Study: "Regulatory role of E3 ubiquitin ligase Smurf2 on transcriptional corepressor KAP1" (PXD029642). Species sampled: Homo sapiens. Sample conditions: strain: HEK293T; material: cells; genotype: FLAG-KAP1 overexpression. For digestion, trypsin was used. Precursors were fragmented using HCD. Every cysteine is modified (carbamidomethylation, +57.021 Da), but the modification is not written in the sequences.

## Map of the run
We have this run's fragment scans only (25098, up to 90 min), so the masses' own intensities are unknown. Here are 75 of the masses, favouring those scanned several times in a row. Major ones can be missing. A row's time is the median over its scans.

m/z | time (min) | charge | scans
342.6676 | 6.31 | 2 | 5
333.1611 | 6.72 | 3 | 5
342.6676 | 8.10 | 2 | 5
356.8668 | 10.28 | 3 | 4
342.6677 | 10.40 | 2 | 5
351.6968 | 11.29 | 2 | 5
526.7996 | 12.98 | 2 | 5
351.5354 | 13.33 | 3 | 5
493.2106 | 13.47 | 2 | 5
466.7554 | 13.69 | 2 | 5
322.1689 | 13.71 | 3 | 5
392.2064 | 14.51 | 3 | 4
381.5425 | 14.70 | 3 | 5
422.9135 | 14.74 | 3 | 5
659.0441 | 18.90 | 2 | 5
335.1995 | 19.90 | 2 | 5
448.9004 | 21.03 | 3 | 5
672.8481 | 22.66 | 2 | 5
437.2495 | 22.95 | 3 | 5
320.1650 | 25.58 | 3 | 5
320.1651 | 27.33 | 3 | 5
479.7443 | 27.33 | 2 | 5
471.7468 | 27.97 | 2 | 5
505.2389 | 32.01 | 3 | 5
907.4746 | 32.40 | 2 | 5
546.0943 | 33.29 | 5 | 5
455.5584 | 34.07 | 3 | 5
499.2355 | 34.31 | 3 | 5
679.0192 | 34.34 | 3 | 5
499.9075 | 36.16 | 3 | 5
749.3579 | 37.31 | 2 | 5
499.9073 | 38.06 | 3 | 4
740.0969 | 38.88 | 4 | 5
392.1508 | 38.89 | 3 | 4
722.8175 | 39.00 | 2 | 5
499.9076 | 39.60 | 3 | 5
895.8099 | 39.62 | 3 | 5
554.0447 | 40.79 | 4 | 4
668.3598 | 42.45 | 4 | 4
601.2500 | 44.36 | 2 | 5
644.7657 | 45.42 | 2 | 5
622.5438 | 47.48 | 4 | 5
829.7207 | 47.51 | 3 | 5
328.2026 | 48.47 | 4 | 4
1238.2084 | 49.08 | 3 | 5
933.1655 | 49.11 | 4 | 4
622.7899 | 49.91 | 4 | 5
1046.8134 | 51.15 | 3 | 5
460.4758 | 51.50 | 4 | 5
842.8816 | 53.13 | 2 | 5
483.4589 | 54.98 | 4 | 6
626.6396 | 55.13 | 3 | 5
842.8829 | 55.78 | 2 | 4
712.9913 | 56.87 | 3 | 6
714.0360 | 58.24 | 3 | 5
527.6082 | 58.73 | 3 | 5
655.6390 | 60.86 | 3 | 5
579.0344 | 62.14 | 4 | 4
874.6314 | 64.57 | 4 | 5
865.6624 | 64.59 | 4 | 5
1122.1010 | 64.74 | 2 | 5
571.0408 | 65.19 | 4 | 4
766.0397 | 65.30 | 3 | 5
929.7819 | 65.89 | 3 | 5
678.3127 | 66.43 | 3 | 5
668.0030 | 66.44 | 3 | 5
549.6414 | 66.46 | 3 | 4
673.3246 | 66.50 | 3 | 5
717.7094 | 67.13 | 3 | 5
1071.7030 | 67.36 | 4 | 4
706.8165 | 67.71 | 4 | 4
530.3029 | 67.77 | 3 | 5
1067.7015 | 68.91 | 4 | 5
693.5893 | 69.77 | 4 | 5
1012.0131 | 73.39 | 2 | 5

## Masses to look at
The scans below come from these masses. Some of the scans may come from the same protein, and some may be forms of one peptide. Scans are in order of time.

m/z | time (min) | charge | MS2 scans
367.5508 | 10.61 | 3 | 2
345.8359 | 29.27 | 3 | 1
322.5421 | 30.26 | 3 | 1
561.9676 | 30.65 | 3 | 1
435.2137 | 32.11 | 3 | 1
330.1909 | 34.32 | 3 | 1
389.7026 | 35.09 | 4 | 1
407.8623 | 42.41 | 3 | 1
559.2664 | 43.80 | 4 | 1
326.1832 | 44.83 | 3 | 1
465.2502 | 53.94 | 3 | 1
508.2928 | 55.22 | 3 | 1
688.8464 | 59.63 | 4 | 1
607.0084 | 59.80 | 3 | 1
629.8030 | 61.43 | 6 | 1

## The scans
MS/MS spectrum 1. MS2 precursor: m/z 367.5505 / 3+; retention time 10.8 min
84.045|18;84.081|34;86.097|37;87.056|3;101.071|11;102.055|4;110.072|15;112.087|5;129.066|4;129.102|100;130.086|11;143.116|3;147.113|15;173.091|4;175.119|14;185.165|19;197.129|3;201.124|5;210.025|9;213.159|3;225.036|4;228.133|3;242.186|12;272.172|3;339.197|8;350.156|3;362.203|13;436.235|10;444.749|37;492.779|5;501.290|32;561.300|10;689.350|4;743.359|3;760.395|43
Likeliest peptide: VLKAQAQSQK [0.95]
From: Large ribosomal subunit protein eL34 (RPL34, P49207)
Peak labels: imm(Q-NH3) at 84.045, imm(K-NH3) at 84.081, imm(L/I) at 86.097, imm(Q) at 101.071, y(1)-H2O+ at 129.102, y(1)-NH3+ at 130.086, y(1)+ at 147.113, y(3)-NH3++ at 173.091, a(2)+ at 185.165, b(2)+ at 213.159, int LK at 242.186, y(3)+ at 362.203, y(8)-NH3++ at 436.235, y(8)++ at 444.749, y(9)-NH3++ at 492.779, y(9)++ at 501.290, y(5)+ at 561.300, y(7)+ at 760.395

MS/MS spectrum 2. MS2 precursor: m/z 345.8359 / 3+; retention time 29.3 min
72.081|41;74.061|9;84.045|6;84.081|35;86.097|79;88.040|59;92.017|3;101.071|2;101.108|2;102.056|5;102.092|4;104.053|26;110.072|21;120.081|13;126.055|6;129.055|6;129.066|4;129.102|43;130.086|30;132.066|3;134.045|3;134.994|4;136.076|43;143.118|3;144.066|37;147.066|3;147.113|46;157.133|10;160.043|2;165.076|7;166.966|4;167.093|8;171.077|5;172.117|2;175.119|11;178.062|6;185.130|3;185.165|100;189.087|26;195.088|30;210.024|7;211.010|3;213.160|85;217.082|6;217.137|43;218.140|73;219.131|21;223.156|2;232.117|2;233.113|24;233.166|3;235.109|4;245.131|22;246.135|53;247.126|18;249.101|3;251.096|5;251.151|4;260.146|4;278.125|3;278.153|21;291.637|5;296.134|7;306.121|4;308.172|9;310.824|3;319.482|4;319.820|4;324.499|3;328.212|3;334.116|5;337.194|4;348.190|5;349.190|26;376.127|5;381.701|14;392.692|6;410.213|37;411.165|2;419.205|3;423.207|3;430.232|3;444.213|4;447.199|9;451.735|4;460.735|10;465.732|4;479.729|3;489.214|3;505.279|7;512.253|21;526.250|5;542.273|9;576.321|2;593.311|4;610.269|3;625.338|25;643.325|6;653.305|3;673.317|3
Likeliest peptide: DTGHIYAMK [0.99]
From: Serine/threonine-protein kinase 38-like (STK38L, Q9Y2H1)
Peak labels: y(1)++ at 74.061, imm(K-NH3) at 84.081, imm(L/I) at 86.097, a(1)+ at 88.040, imm(K) at 101.108, imm(M) at 104.053, imm(H) at 110.072, y(1)-H2O+ at 129.102, y(1)-NH3+ at 130.086, imm(Y) at 136.076, y(1)+ at 147.113, a(2)+ at 189.087, b(2)+ at 217.082, int TGH-H2O at 278.125, y(2)+ at 278.153, int TGH at 296.134, int GHI at 308.172, int IYA at 348.190, y(3)+ at 349.190, y(6)++ at 381.701, y(7)++ at 410.213, b(4)+ at 411.165, y(8)-H2O++ at 451.735, y(8)++ at 460.735, y(4)+ at 512.253, y(5)+ at 625.338

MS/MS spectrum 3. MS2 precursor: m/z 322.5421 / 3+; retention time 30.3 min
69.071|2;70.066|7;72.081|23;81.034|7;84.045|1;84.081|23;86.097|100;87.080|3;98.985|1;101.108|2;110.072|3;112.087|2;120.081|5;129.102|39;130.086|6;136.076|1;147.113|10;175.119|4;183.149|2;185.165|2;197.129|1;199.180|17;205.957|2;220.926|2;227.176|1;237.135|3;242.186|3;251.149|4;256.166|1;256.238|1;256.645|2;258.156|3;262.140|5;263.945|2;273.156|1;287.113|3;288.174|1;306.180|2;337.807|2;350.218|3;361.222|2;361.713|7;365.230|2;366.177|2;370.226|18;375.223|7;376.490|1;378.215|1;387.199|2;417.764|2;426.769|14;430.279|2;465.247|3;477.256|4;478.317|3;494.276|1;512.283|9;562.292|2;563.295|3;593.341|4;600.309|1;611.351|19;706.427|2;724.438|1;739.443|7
Likeliest peptide: LIKVHLDK [0.99]
From: Small ribosomal subunit protein eS7 (RPS7, P62081)
Peak labels: imm(V) at 72.081, imm(K-NH3) at 84.081, imm(L/I) at 86.097, imm(K) at 101.108, imm(H) at 110.072, y(1)-H2O+ at 129.102, y(1)-NH3+ at 130.086, y(1)+ at 147.113, a(2)+ at 199.180, b(2)+ at 227.176, int VH at 237.135, int IK at 242.186, int HL at 251.149, y(4)++ at 256.645, y(2)+ at 262.140, y(5)++ at 306.180, int VHL at 350.218, y(6)-H2O++ at 361.222, y(6)-NH3++ at 361.713, int KVH at 365.230, int HLD at 366.177, y(6)++ at 370.226, y(3)+ at 375.223, y(7)-H2O++ at 417.764, y(7)++ at 426.769, int VHLD at 465.247, int IKVH at 478.317, y(4)-H2O+ at 494.276, y(4)+ at 512.283, y(5)-H2O+ at 593.341, y(5)+ at 611.351, y(6)+ at 739.443

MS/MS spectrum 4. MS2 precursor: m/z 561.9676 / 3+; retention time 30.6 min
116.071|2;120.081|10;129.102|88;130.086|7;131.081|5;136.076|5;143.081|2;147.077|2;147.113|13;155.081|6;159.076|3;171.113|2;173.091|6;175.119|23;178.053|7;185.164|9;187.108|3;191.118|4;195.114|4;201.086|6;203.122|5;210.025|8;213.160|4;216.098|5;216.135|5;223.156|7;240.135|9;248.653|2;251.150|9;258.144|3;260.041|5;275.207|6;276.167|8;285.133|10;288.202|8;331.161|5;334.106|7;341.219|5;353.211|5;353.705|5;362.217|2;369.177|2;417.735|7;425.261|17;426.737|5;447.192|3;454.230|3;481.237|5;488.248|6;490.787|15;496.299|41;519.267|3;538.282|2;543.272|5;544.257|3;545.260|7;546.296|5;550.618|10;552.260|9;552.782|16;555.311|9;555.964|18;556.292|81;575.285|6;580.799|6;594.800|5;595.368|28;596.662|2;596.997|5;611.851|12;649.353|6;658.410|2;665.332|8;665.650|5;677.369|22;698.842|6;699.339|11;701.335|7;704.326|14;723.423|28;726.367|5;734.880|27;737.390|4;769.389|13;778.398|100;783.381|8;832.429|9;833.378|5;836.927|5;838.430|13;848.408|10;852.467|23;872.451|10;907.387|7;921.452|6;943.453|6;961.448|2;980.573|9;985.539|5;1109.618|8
Likeliest peptide: KSDMLEKEQVAHIR [0.99]
From: Serine/threonine-protein kinase 38-like (STK38L, Q9Y2H1)
Peak labels: int VA at 171.113, y(1)+ at 175.119, b(2)+ at 216.135, int HI-CO at 223.156, int EK-H2O at 240.135, y(4)++ at 248.653, int HI at 251.150, int EK at 258.144, y(2)+ at 288.202, b(3)+ at 331.161, int SDM at 334.106, y(6)-NH3++ at 353.705, y(6)++ at 362.217, y(7)-H2O++ at 417.735, y(3)+ at 425.261, y(7)++ at 426.737, int SDML at 447.192, b(8)++ at 481.237, y(8)++ at 490.787, y(4)+ at 496.299, y(13)+++ at 519.267, b(9)++ at 545.260, y(9)-H2O++ at 546.296, y(9)++ at 555.311, p-H2O+++ at 555.964, p-NH3+++ at 556.292, b(5)+ at 575.285, b(10)++ at 594.800, y(5)+ at 595.368, y(10)++ at 611.851, y(11)++ at 677.369, b(12)++ at 698.842, b(6)+ at 704.326, y(6)+ at 723.423, y(12)-NH3++ at 726.367, y(12)++ at 734.880, y(13)-H2O++ at 769.389, y(13)++ at 778.398, b(7)+ at 832.429, y(7)+ at 852.467, b(8)-H2O+ at 943.453, y(8)+ at 980.573, y(9)+ at 1109.618

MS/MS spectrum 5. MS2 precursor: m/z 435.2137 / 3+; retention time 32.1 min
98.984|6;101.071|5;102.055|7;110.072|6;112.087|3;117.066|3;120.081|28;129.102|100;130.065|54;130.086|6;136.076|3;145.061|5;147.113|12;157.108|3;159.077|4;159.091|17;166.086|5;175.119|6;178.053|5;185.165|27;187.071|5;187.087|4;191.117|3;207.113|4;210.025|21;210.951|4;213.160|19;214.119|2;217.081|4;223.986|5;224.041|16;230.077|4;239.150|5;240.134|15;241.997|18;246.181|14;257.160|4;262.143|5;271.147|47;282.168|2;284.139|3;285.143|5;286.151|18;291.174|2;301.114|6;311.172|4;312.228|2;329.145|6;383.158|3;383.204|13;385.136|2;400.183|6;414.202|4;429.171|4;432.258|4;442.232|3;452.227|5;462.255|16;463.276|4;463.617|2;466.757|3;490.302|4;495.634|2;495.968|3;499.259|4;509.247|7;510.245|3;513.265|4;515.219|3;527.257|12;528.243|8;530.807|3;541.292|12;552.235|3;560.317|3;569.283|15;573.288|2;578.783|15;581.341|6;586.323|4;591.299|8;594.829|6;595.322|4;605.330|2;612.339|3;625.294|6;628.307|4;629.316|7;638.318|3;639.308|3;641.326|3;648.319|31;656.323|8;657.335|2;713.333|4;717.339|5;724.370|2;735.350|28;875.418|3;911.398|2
Likeliest peptide: REPWSGESEVK [0.99]
From: Zinc finger protein 480 (ZNF480, Q8WV37)
Peak labels: imm(E) at 102.055, imm(R-NH3) at 112.087, y(1)-H2O+ at 129.102, y(1)-NH3+ at 130.086, y(1)+ at 147.113, imm(W) at 159.091, y(2)+ at 246.181, b(4)++ at 285.143, b(2)+ at 286.151, b(3)+ at 383.204, y(4)+ at 462.255, b(4)+ at 569.283, y(5)-H2O+ at 573.288, y(5)+ at 591.299, y(6)+ at 648.319, b(6)+ at 713.333, y(7)-H2O+ at 717.339, y(7)+ at 735.350, b(8)-H2O+ at 911.398

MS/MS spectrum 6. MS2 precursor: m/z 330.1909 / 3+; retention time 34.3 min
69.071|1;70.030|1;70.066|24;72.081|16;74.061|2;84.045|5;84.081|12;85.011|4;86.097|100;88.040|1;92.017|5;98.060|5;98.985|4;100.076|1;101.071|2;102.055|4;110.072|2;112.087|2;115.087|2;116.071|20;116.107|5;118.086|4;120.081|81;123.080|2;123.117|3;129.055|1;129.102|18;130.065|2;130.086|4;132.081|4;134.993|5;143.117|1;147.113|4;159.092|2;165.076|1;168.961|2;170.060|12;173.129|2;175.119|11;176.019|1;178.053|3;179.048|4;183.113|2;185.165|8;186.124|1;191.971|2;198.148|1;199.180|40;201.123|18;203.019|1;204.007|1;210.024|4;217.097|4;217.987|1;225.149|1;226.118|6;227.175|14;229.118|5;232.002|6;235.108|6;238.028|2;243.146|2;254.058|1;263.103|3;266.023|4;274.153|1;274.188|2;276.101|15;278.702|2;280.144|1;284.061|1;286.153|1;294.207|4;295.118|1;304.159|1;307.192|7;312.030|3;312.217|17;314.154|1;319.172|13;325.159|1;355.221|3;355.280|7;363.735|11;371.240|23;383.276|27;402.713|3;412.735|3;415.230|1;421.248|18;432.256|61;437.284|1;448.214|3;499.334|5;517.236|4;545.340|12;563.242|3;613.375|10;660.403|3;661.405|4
Likeliest peptide: FDLNKPVR [0.99]
From: Rabankyrin-5 (ANKFY1, Q9P2R3)
Peak labels: imm(P) at 70.066, imm(V) at 72.081, imm(K-NH3) at 84.081, imm(L/I) at 86.097, imm(D) at 88.040, imm(R-NH3) at 112.087, imm(F) at 120.081, y(1)+ at 175.119, y(3)++ at 186.124, int DL-CO at 201.123, int DL at 229.118, a(2)+ at 235.108, int NK at 243.146, b(2)+ at 263.103, y(2)+ at 274.188, y(5)++ at 307.192, y(6)-NH3++ at 355.221, y(6)++ at 363.735, y(3)+ at 371.240, y(7)-NH3++ at 412.735, y(7)++ at 421.248, y(4)+ at 499.334, y(5)+ at 613.375

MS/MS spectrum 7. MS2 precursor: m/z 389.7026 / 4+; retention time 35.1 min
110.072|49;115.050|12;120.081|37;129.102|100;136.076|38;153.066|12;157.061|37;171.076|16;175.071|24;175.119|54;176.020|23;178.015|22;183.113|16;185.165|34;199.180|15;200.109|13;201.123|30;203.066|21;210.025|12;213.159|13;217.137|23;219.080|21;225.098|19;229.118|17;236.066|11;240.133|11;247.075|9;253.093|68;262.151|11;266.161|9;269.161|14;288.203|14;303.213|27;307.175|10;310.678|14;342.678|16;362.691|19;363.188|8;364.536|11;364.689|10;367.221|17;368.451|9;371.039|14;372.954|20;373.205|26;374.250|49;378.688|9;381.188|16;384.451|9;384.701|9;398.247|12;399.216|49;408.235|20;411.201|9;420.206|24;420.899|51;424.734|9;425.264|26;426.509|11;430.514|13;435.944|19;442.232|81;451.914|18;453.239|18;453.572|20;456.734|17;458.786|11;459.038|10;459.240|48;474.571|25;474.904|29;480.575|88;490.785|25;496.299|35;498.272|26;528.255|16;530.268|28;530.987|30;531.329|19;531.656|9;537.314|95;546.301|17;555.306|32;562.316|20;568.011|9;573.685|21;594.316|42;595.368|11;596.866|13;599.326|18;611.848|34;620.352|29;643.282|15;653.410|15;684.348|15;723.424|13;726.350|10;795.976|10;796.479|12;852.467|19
Compared with scan 4, the neutral mass is about 128.10 Da lighter. The peaks in common include scan 4's y(3)+, y(4)+, y(5)+, y(6)+, y(7)+, y(8)++, y(9)++ and y(10)++. Moved by the same mass: scan 4's b(3)+ to 203.066 (b(2)+ here).
Likeliest peptide: SDMLEKEQVAHIR [0.99]
From: Serine/threonine-protein kinase 38-like (STK38L, Q9Y2H1)
Peak labels: imm(H) at 110.072, a(2)+ at 175.071, y(1)+ at 175.119, b(2)+ at 203.066, y(2)+ at 288.203, y(10)+++ at 408.235, y(3)+ at 425.264, y(11)+++ at 451.914, y(8)++ at 490.785, y(4)+ at 496.299, y(9)-H2O++ at 546.301, y(9)++ at 555.306, y(5)+ at 595.368, y(10)++ at 611.848, y(6)+ at 723.424, y(7)+ at 852.467

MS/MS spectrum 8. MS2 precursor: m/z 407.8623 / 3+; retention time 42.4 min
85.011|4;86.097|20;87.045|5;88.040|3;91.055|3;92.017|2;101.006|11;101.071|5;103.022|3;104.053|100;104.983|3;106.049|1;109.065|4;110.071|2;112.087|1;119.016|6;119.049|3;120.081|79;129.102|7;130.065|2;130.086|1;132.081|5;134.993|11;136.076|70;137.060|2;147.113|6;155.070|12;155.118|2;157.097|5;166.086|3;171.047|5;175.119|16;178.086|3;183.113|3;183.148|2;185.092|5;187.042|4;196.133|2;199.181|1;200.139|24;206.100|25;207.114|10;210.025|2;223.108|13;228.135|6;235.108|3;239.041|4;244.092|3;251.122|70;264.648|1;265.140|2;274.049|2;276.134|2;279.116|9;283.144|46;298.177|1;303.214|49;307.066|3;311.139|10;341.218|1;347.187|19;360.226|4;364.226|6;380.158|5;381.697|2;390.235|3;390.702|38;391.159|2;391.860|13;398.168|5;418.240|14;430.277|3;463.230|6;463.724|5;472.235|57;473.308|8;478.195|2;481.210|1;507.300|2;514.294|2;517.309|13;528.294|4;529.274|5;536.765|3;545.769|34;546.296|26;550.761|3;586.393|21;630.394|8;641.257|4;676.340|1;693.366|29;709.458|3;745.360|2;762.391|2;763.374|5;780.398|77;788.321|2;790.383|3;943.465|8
Likeliest peptide: MFYSFQDKR [0.99]
From: Serine/threonine-protein kinase 38-like (STK38L, Q9Y2H1)
Peak labels: imm(D) at 88.040, imm(Q) at 101.071, imm(M) at 104.053, imm(R-NH3) at 112.087, imm(F) at 120.081, imm(Y) at 136.076, y(1)+ at 175.119, int SF-CO at 207.114, int SF at 235.108, int QD at 244.092, a(2)+ at 251.122, y(4)-H2O++ at 264.648, y(4)-NH3++ at 265.140, int FQ at 276.134, b(2)+ at 279.116, int FY-CO at 283.144, y(2)+ at 303.214, int FY at 311.139, y(5)++ at 347.187, int FYS-H2O at 380.158, y(6)-H2O++ at 381.697, y(6)++ at 390.702, int FQD at 391.159, int FYS at 398.168, y(3)+ at 418.240, y(7)-H2O++ at 463.230, y(7)-NH3++ at 463.724, y(7)++ at 472.235, int SFQD at 478.195, y(4)-NH3+ at 529.274, y(8)-H2O++ at 536.765, y(8)++ at 545.769, y(4)+ at 546.296, y(5)-NH3+ at 676.340, y(5)+ at 693.366, y(6)-H2O+ at 762.391, y(6)-NH3+ at 763.374, y(6)+ at 780.398, y(7)+ at 943.465

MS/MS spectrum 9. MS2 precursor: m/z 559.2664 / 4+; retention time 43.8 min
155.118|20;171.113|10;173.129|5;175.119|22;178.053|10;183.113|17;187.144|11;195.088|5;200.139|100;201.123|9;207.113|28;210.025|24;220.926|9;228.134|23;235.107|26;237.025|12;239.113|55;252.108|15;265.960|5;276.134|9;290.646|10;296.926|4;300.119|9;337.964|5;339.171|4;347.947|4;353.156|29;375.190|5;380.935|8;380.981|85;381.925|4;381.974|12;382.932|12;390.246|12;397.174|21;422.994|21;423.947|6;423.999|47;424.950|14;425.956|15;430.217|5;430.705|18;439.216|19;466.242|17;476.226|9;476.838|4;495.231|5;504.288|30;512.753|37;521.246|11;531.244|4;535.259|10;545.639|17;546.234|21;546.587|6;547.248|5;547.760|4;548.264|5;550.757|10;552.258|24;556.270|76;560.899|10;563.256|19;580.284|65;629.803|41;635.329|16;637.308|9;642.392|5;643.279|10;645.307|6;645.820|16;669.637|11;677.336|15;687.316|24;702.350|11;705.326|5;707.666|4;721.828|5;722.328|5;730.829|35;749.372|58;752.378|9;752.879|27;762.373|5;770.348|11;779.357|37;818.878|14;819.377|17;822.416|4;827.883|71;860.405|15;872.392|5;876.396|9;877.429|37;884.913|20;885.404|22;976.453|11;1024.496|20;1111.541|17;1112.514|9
Likeliest peptide: NLTHNPPSDFSFQNMNSKR [0.99]
From: Serine/threonine-protein kinase 38-like (STK38L, Q9Y2H1)
Peak labels: y(1)+ at 175.119, a(2)+ at 200.139, int FS-CO at 207.113, b(2)+ at 228.134, int FS at 235.107, int TH at 239.113, int HN at 252.108, int FQ at 276.134, b(5)++ at 290.646, int PSD at 300.119, b(6)++ at 339.171, int THN at 353.156, y(6)++ at 375.190, y(3)+ at 390.246, int PPSD at 397.174, y(7)-H2O++ at 430.217, y(7)-NH3++ at 430.705, y(7)++ at 439.216, b(4)+ at 466.242, y(4)+ at 504.288, y(8)++ at 512.753, y(9)-NH3++ at 547.760, y(9)-NH3++ isotope at 548.264, y(14)+++ at 552.258, y(9)++ at 556.270, b(5)-NH3+ at 563.256, b(5)+ at 580.284, y(10)++ at 629.803, y(5)+ at 635.329, y(17)+++ at 669.637, b(6)+ at 677.336, y(11)++ at 687.316, y(12)-H2O++ at 721.828, y(12)-H2O++ isotope at 722.328, y(12)++ at 730.829, y(6)+ at 749.372, y(13)-H2O++ at 770.348, y(13)++ at 779.357, y(14)-H2O++ at 818.878, y(14)-NH3++ at 819.377, y(14)++ at 827.883, y(7)-NH3+ at 860.405, y(15)-NH3++ at 876.396, y(7)+ at 877.429, y(15)++ at 884.913, b(9)+ at 976.453, y(8)+ at 1024.496, y(9)+ at 1111.541

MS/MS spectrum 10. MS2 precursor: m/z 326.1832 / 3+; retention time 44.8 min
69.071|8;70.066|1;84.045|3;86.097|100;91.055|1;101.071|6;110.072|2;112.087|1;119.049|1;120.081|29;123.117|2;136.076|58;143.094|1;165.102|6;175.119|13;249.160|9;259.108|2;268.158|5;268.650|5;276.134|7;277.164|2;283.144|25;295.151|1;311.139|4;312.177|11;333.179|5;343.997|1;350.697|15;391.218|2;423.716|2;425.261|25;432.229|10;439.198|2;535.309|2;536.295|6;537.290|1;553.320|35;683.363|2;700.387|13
Likeliest peptide: YIFQLHR [0.98]
From: Kyphoscoliosis peptidase (KY, Q8NBH2)
Peak labels: imm(Q-NH3) at 84.045, imm(L/I) at 86.097, imm(Q) at 101.071, imm(H) at 110.072, imm(R-NH3) at 112.087, imm(F) at 120.081, imm(Y) at 136.076, y(1)+ at 175.119, a(2)+ at 249.160, y(4)-NH3++ at 268.650, int FQ at 276.134, y(4)++ at 277.164, y(2)-NH3+ at 295.151, y(2)+ at 312.177, y(5)++ at 350.697, y(3)+ at 425.261, y(4)-H2O+ at 535.309, y(4)-NH3+ at 536.295, y(4)+ at 553.320, y(5)-NH3+ at 683.363, y(5)+ at 700.387

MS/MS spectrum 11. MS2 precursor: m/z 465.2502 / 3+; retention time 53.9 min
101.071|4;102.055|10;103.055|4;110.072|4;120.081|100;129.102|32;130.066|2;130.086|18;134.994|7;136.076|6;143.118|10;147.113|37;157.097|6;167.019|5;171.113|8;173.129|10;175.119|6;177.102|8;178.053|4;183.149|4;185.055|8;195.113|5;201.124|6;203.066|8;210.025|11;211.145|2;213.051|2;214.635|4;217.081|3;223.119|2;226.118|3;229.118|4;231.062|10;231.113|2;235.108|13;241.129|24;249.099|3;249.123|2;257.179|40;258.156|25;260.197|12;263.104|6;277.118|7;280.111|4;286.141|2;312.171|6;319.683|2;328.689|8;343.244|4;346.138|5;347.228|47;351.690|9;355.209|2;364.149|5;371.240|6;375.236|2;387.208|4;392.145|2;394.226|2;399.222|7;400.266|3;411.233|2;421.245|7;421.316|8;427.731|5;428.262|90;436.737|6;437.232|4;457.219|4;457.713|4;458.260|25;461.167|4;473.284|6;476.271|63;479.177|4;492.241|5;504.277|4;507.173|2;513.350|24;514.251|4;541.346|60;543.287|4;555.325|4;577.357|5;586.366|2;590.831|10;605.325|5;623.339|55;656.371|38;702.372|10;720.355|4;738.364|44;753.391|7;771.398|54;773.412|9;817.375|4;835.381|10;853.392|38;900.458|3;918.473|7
Likeliest peptide: TRLGLDDFESLK [0.99]
From: Serine/threonine-protein kinase 38-like (STK38L, Q9Y2H1)
Peak labels: imm(E) at 102.055, imm(F) at 120.081, y(1)-H2O+ at 129.102, y(1)-NH3+ at 130.086, int LG-CO at 143.118, y(1)+ at 147.113, int LG at 171.113, int SL-CO at 173.129, int SL at 201.124, int DD-CO at 203.066, b(4)++ at 214.635, int ES at 217.081, int LD at 229.118, int DD at 231.062, int DF-CO at 235.108, b(2)-NH3+ at 241.129, int FE-CO at 249.123, b(2)+ at 258.156, y(2)+ at 260.197, int DF at 263.104, int FE at 277.118, int GLD at 286.141, y(5)++ at 312.171, b(6)-H2O++ at 319.683, b(6)++ at 328.689, a(3)+ at 343.244, int FES-H2O at 346.138, y(3)+ at 347.228, int FES at 364.149, b(3)+ at 371.240, int DFE at 392.145, int LGLD at 399.222, a(4)+ at 400.266, b(4)-NH3+ at 411.233, b(4)+ at 428.262, y(4)-H2O+ at 458.260, y(4)+ at 476.271, int DFES at 479.177, int DDFE at 507.173, a(5)+ at 513.350, b(5)+ at 541.346, y(5)-H2O+ at 605.325, y(5)+ at 623.339, b(6)+ at 656.371, y(6)-H2O+ at 720.355, y(6)+ at 738.364, b(7)-H2O+ at 753.391, b(7)+ at 771.398, y(7)-H2O+ at 835.381, y(7)+ at 853.392, b(8)-H2O+ at 900.458, b(8)+ at 918.473

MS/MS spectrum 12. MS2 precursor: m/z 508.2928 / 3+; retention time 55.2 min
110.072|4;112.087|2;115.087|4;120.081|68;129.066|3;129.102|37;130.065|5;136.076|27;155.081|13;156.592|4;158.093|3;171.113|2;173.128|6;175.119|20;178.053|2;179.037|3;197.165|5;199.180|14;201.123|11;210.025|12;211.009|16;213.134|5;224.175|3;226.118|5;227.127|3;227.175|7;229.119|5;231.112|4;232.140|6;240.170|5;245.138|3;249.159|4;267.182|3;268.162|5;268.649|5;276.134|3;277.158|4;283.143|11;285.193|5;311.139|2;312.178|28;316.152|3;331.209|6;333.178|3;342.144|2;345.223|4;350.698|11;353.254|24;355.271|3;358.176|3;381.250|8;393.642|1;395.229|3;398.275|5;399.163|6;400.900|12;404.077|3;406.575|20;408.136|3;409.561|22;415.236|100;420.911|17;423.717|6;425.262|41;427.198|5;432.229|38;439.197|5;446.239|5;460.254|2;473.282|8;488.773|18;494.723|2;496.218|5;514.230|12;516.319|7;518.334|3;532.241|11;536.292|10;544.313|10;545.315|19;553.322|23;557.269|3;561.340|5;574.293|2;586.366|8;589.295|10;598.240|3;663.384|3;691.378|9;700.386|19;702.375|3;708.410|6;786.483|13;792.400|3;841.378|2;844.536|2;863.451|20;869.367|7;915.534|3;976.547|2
Likeliest peptide: not identified

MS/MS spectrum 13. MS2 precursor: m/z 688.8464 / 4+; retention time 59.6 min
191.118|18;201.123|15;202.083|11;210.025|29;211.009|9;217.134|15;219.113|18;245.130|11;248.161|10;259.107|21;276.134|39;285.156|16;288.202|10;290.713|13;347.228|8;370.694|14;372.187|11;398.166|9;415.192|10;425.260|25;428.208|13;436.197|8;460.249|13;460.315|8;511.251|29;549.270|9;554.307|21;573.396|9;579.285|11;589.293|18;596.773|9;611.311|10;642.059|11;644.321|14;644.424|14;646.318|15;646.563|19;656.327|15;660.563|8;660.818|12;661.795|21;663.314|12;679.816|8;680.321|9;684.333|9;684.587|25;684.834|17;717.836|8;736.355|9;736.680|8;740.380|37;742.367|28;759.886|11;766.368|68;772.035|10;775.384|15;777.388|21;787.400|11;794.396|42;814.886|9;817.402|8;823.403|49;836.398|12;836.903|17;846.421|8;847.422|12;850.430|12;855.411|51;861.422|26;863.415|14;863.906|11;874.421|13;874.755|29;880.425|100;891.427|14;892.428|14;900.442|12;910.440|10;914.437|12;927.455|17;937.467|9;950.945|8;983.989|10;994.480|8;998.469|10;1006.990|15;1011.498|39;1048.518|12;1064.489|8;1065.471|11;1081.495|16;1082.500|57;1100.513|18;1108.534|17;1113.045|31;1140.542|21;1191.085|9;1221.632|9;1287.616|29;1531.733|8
Likeliest peptide: IGNSGVEEIKGHPFFEGVDWEHIR [0.90]
From: Serine/threonine-protein kinase 38-like (STK38L, Q9Y2H1)
Peak labels: int NS at 202.083, int PF-CO at 217.134, int PF at 245.130, b(3)+ at 285.156, y(2)+ at 288.202, y(5)++ at 370.694, b(4)+ at 372.187, y(3)+ at 425.260, y(6)++ at 428.208, y(12)+++ at 511.251, y(4)+ at 554.307, b(12)++ at 611.311, y(22)++++ at 646.318, y(22)++++ isotope at 646.563, y(16)+++ at 656.327, p-H2O++++ at 684.333, p-NH3++++ at 684.587, p-NH3++++ isotope at 684.834, y(11)++ at 717.836, y(5)+ at 740.380, y(18)+++ at 742.367, y(12)++ at 766.368, y(19)+++ at 775.384, y(20)+++ at 794.396, y(21)+++ at 823.403, y(6)+ at 855.411, y(22)+++ at 861.422, y(14)++ at 863.415, y(23)+++ at 880.425, b(17)-NH3++ at 891.427, y(15)++ at 927.455, y(16)++ at 983.989, y(8)-NH3+ at 994.480, b(19)-NH3++ at 998.469, b(19)++ at 1006.990, y(8)+ at 1011.498, y(17)++ at 1048.518, y(18)++ at 1113.045, y(9)+ at 1140.542, y(20)++ at 1191.085, b(12)+ at 1221.632, y(10)+ at 1287.616, y(12)+ at 1531.733

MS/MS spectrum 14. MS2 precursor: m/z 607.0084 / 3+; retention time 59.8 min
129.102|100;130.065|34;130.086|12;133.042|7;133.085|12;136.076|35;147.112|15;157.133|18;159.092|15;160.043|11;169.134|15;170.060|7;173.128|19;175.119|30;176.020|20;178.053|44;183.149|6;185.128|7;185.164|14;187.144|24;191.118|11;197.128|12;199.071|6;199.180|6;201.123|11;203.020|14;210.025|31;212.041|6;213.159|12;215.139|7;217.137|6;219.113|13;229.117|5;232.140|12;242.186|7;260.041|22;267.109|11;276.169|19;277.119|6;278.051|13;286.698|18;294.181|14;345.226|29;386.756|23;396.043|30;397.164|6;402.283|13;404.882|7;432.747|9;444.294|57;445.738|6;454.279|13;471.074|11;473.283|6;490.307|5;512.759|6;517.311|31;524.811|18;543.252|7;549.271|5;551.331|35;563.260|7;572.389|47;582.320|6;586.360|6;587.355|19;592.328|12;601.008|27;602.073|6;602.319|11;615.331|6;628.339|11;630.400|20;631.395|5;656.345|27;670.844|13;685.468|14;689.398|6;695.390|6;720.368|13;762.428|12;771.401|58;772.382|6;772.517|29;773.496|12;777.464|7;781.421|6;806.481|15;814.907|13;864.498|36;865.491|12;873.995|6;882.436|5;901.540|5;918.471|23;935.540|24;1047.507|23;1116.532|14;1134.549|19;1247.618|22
Relative to scan 11, the neutral mass is about 425.27 Da heavier. Shared peaks include that scan's b(7)+ and b(8)+. Shifted by that mass, divided by the ion's charge: scan 11's y(1)+ to 572.389 (y(5)+ here), y(2)+ to 685.468 (y(6)+ here), y(3)+ to 772.517 (y(7)+ here), y(4)+ to 901.540 (y(8)+ here), y(5)++ to 524.811 (y(9)++ here).
Likeliest peptide: TRLGLDDFESLKVIGR [0.99]
From: Serine/threonine-protein kinase 38-like (STK38L, Q9Y2H1)
Peak labels: y(1)+ at 175.119, y(2)+ at 232.140, y(5)++ at 286.698, y(3)+ at 345.226, y(7)++ at 386.756, y(4)+ at 444.294, y(9)++ at 524.811, y(5)+ at 572.389, y(10)++ at 582.320, p-H2O+++ at 601.008, y(6)+ at 685.468, b(7)+ at 771.401, y(7)+ at 772.517, y(14)++ at 781.421, y(8)+ at 901.540, b(8)+ at 918.471, b(9)+ at 1047.507, b(10)-H2O+ at 1116.532, b(10)+ at 1134.549, b(11)+ at 1247.618

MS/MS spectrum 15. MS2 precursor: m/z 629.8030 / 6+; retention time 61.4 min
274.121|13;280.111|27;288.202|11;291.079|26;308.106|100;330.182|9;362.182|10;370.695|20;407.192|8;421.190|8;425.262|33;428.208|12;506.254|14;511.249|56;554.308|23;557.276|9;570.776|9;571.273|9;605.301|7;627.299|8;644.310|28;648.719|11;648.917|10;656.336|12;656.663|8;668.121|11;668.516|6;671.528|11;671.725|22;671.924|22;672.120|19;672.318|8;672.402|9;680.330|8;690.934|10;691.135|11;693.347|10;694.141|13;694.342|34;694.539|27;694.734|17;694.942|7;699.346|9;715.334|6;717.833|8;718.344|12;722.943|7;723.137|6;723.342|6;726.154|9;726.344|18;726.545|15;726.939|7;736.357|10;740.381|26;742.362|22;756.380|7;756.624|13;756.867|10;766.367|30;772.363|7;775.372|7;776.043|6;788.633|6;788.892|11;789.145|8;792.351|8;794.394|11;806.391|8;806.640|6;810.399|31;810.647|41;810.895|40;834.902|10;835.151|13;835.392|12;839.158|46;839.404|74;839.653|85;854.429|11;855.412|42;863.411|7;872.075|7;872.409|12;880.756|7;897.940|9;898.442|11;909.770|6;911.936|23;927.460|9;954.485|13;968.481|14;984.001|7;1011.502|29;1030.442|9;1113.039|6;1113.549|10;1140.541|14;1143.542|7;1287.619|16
Relative to scan 13, this peptide measures about 1021.42 Da heavier. Shared peaks include scan 13's y(12)+++, y(14)++, y(15)++, y(16)++, y(16)+++, y(18)++, y(18)+++ and y(20)+++.
Likeliest peptide: FCIDSENRIGNSGVEEIKGHPFFEGVDWEHIR [0.99]
From: Serine/threonine-protein kinase 38-like (STK38L, Q9Y2H1)
Peak labels: a(2)+ at 280.111, y(2)+ at 288.202, b(2)+ at 308.106, y(5)-NH3++ at 362.182, y(5)++ at 370.695, b(3)+ at 421.190, y(3)+ at 425.262, y(6)++ at 428.208, y(8)++ at 506.254, y(12)+++ at 511.249, y(4)+ at 554.308, y(9)++ at 570.776, y(9)++ isotope at 571.273, y(10)++ at 644.310, y(16)+++ at 656.336, y(17)+++ at 699.346, y(5)+ at 740.381, y(18)+++ at 742.362, y(12)++ at 766.367, y(20)+++ at 794.394, y(13)++ at 834.902, y(6)+ at 855.412, y(14)++ at 863.411, y(15)++ at 927.460, y(7)+ at 954.485, y(16)++ at 984.001, y(8)+ at 1011.502, y(18)++ at 1113.039, y(18)++ isotope at 1113.549, y(9)+ at 1140.541, y(10)+ at 1287.619

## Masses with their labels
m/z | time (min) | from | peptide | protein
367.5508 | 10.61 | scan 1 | VLKAQAQSQK | RPL34
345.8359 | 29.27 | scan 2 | DTGHIYAMK | STK38L
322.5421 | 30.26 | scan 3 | LIKVHLDK | RPS7
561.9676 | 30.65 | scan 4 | KSDMLEKEQVAHIR | STK38L
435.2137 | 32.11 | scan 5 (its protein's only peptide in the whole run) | REPWSGESEVK | ZNF480 (rests on one peptide)
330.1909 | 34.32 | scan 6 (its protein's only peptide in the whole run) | FDLNKPVR | ANKFY1 (rests on one peptide)
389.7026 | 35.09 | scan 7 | SDMLEKEQVAHIR | STK38L
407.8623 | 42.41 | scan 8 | MFYSFQDKR | STK38L
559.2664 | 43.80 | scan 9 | NLTHNPPSDFSFQNMNSKR | STK38L
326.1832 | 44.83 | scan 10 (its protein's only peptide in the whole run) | YIFQLHR | KY (rests on one peptide)
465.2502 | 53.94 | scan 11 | TRLGLDDFESLK | STK38L
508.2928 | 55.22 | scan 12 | not assigned | -
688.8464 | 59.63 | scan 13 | IGNSGVEEIKGHPFFEGVDWEHIR | STK38L
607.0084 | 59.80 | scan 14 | TRLGLDDFESLKVIGR | STK38L
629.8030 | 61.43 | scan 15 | FCIDSENRIGNSGVEEIKGHPFFEGVDWEHIR | STK38L

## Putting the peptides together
- Scans 2, 4, 7, 8, 9, 11, 13, 14 and 15: 9 peptides of Serine/threonine-protein kinase 38-like (STK38L, Q9Y2H1). These scans cover residues 83-98, 111-119, 123-136, 153-161, 249-267 and 361-392 of its 464 residues.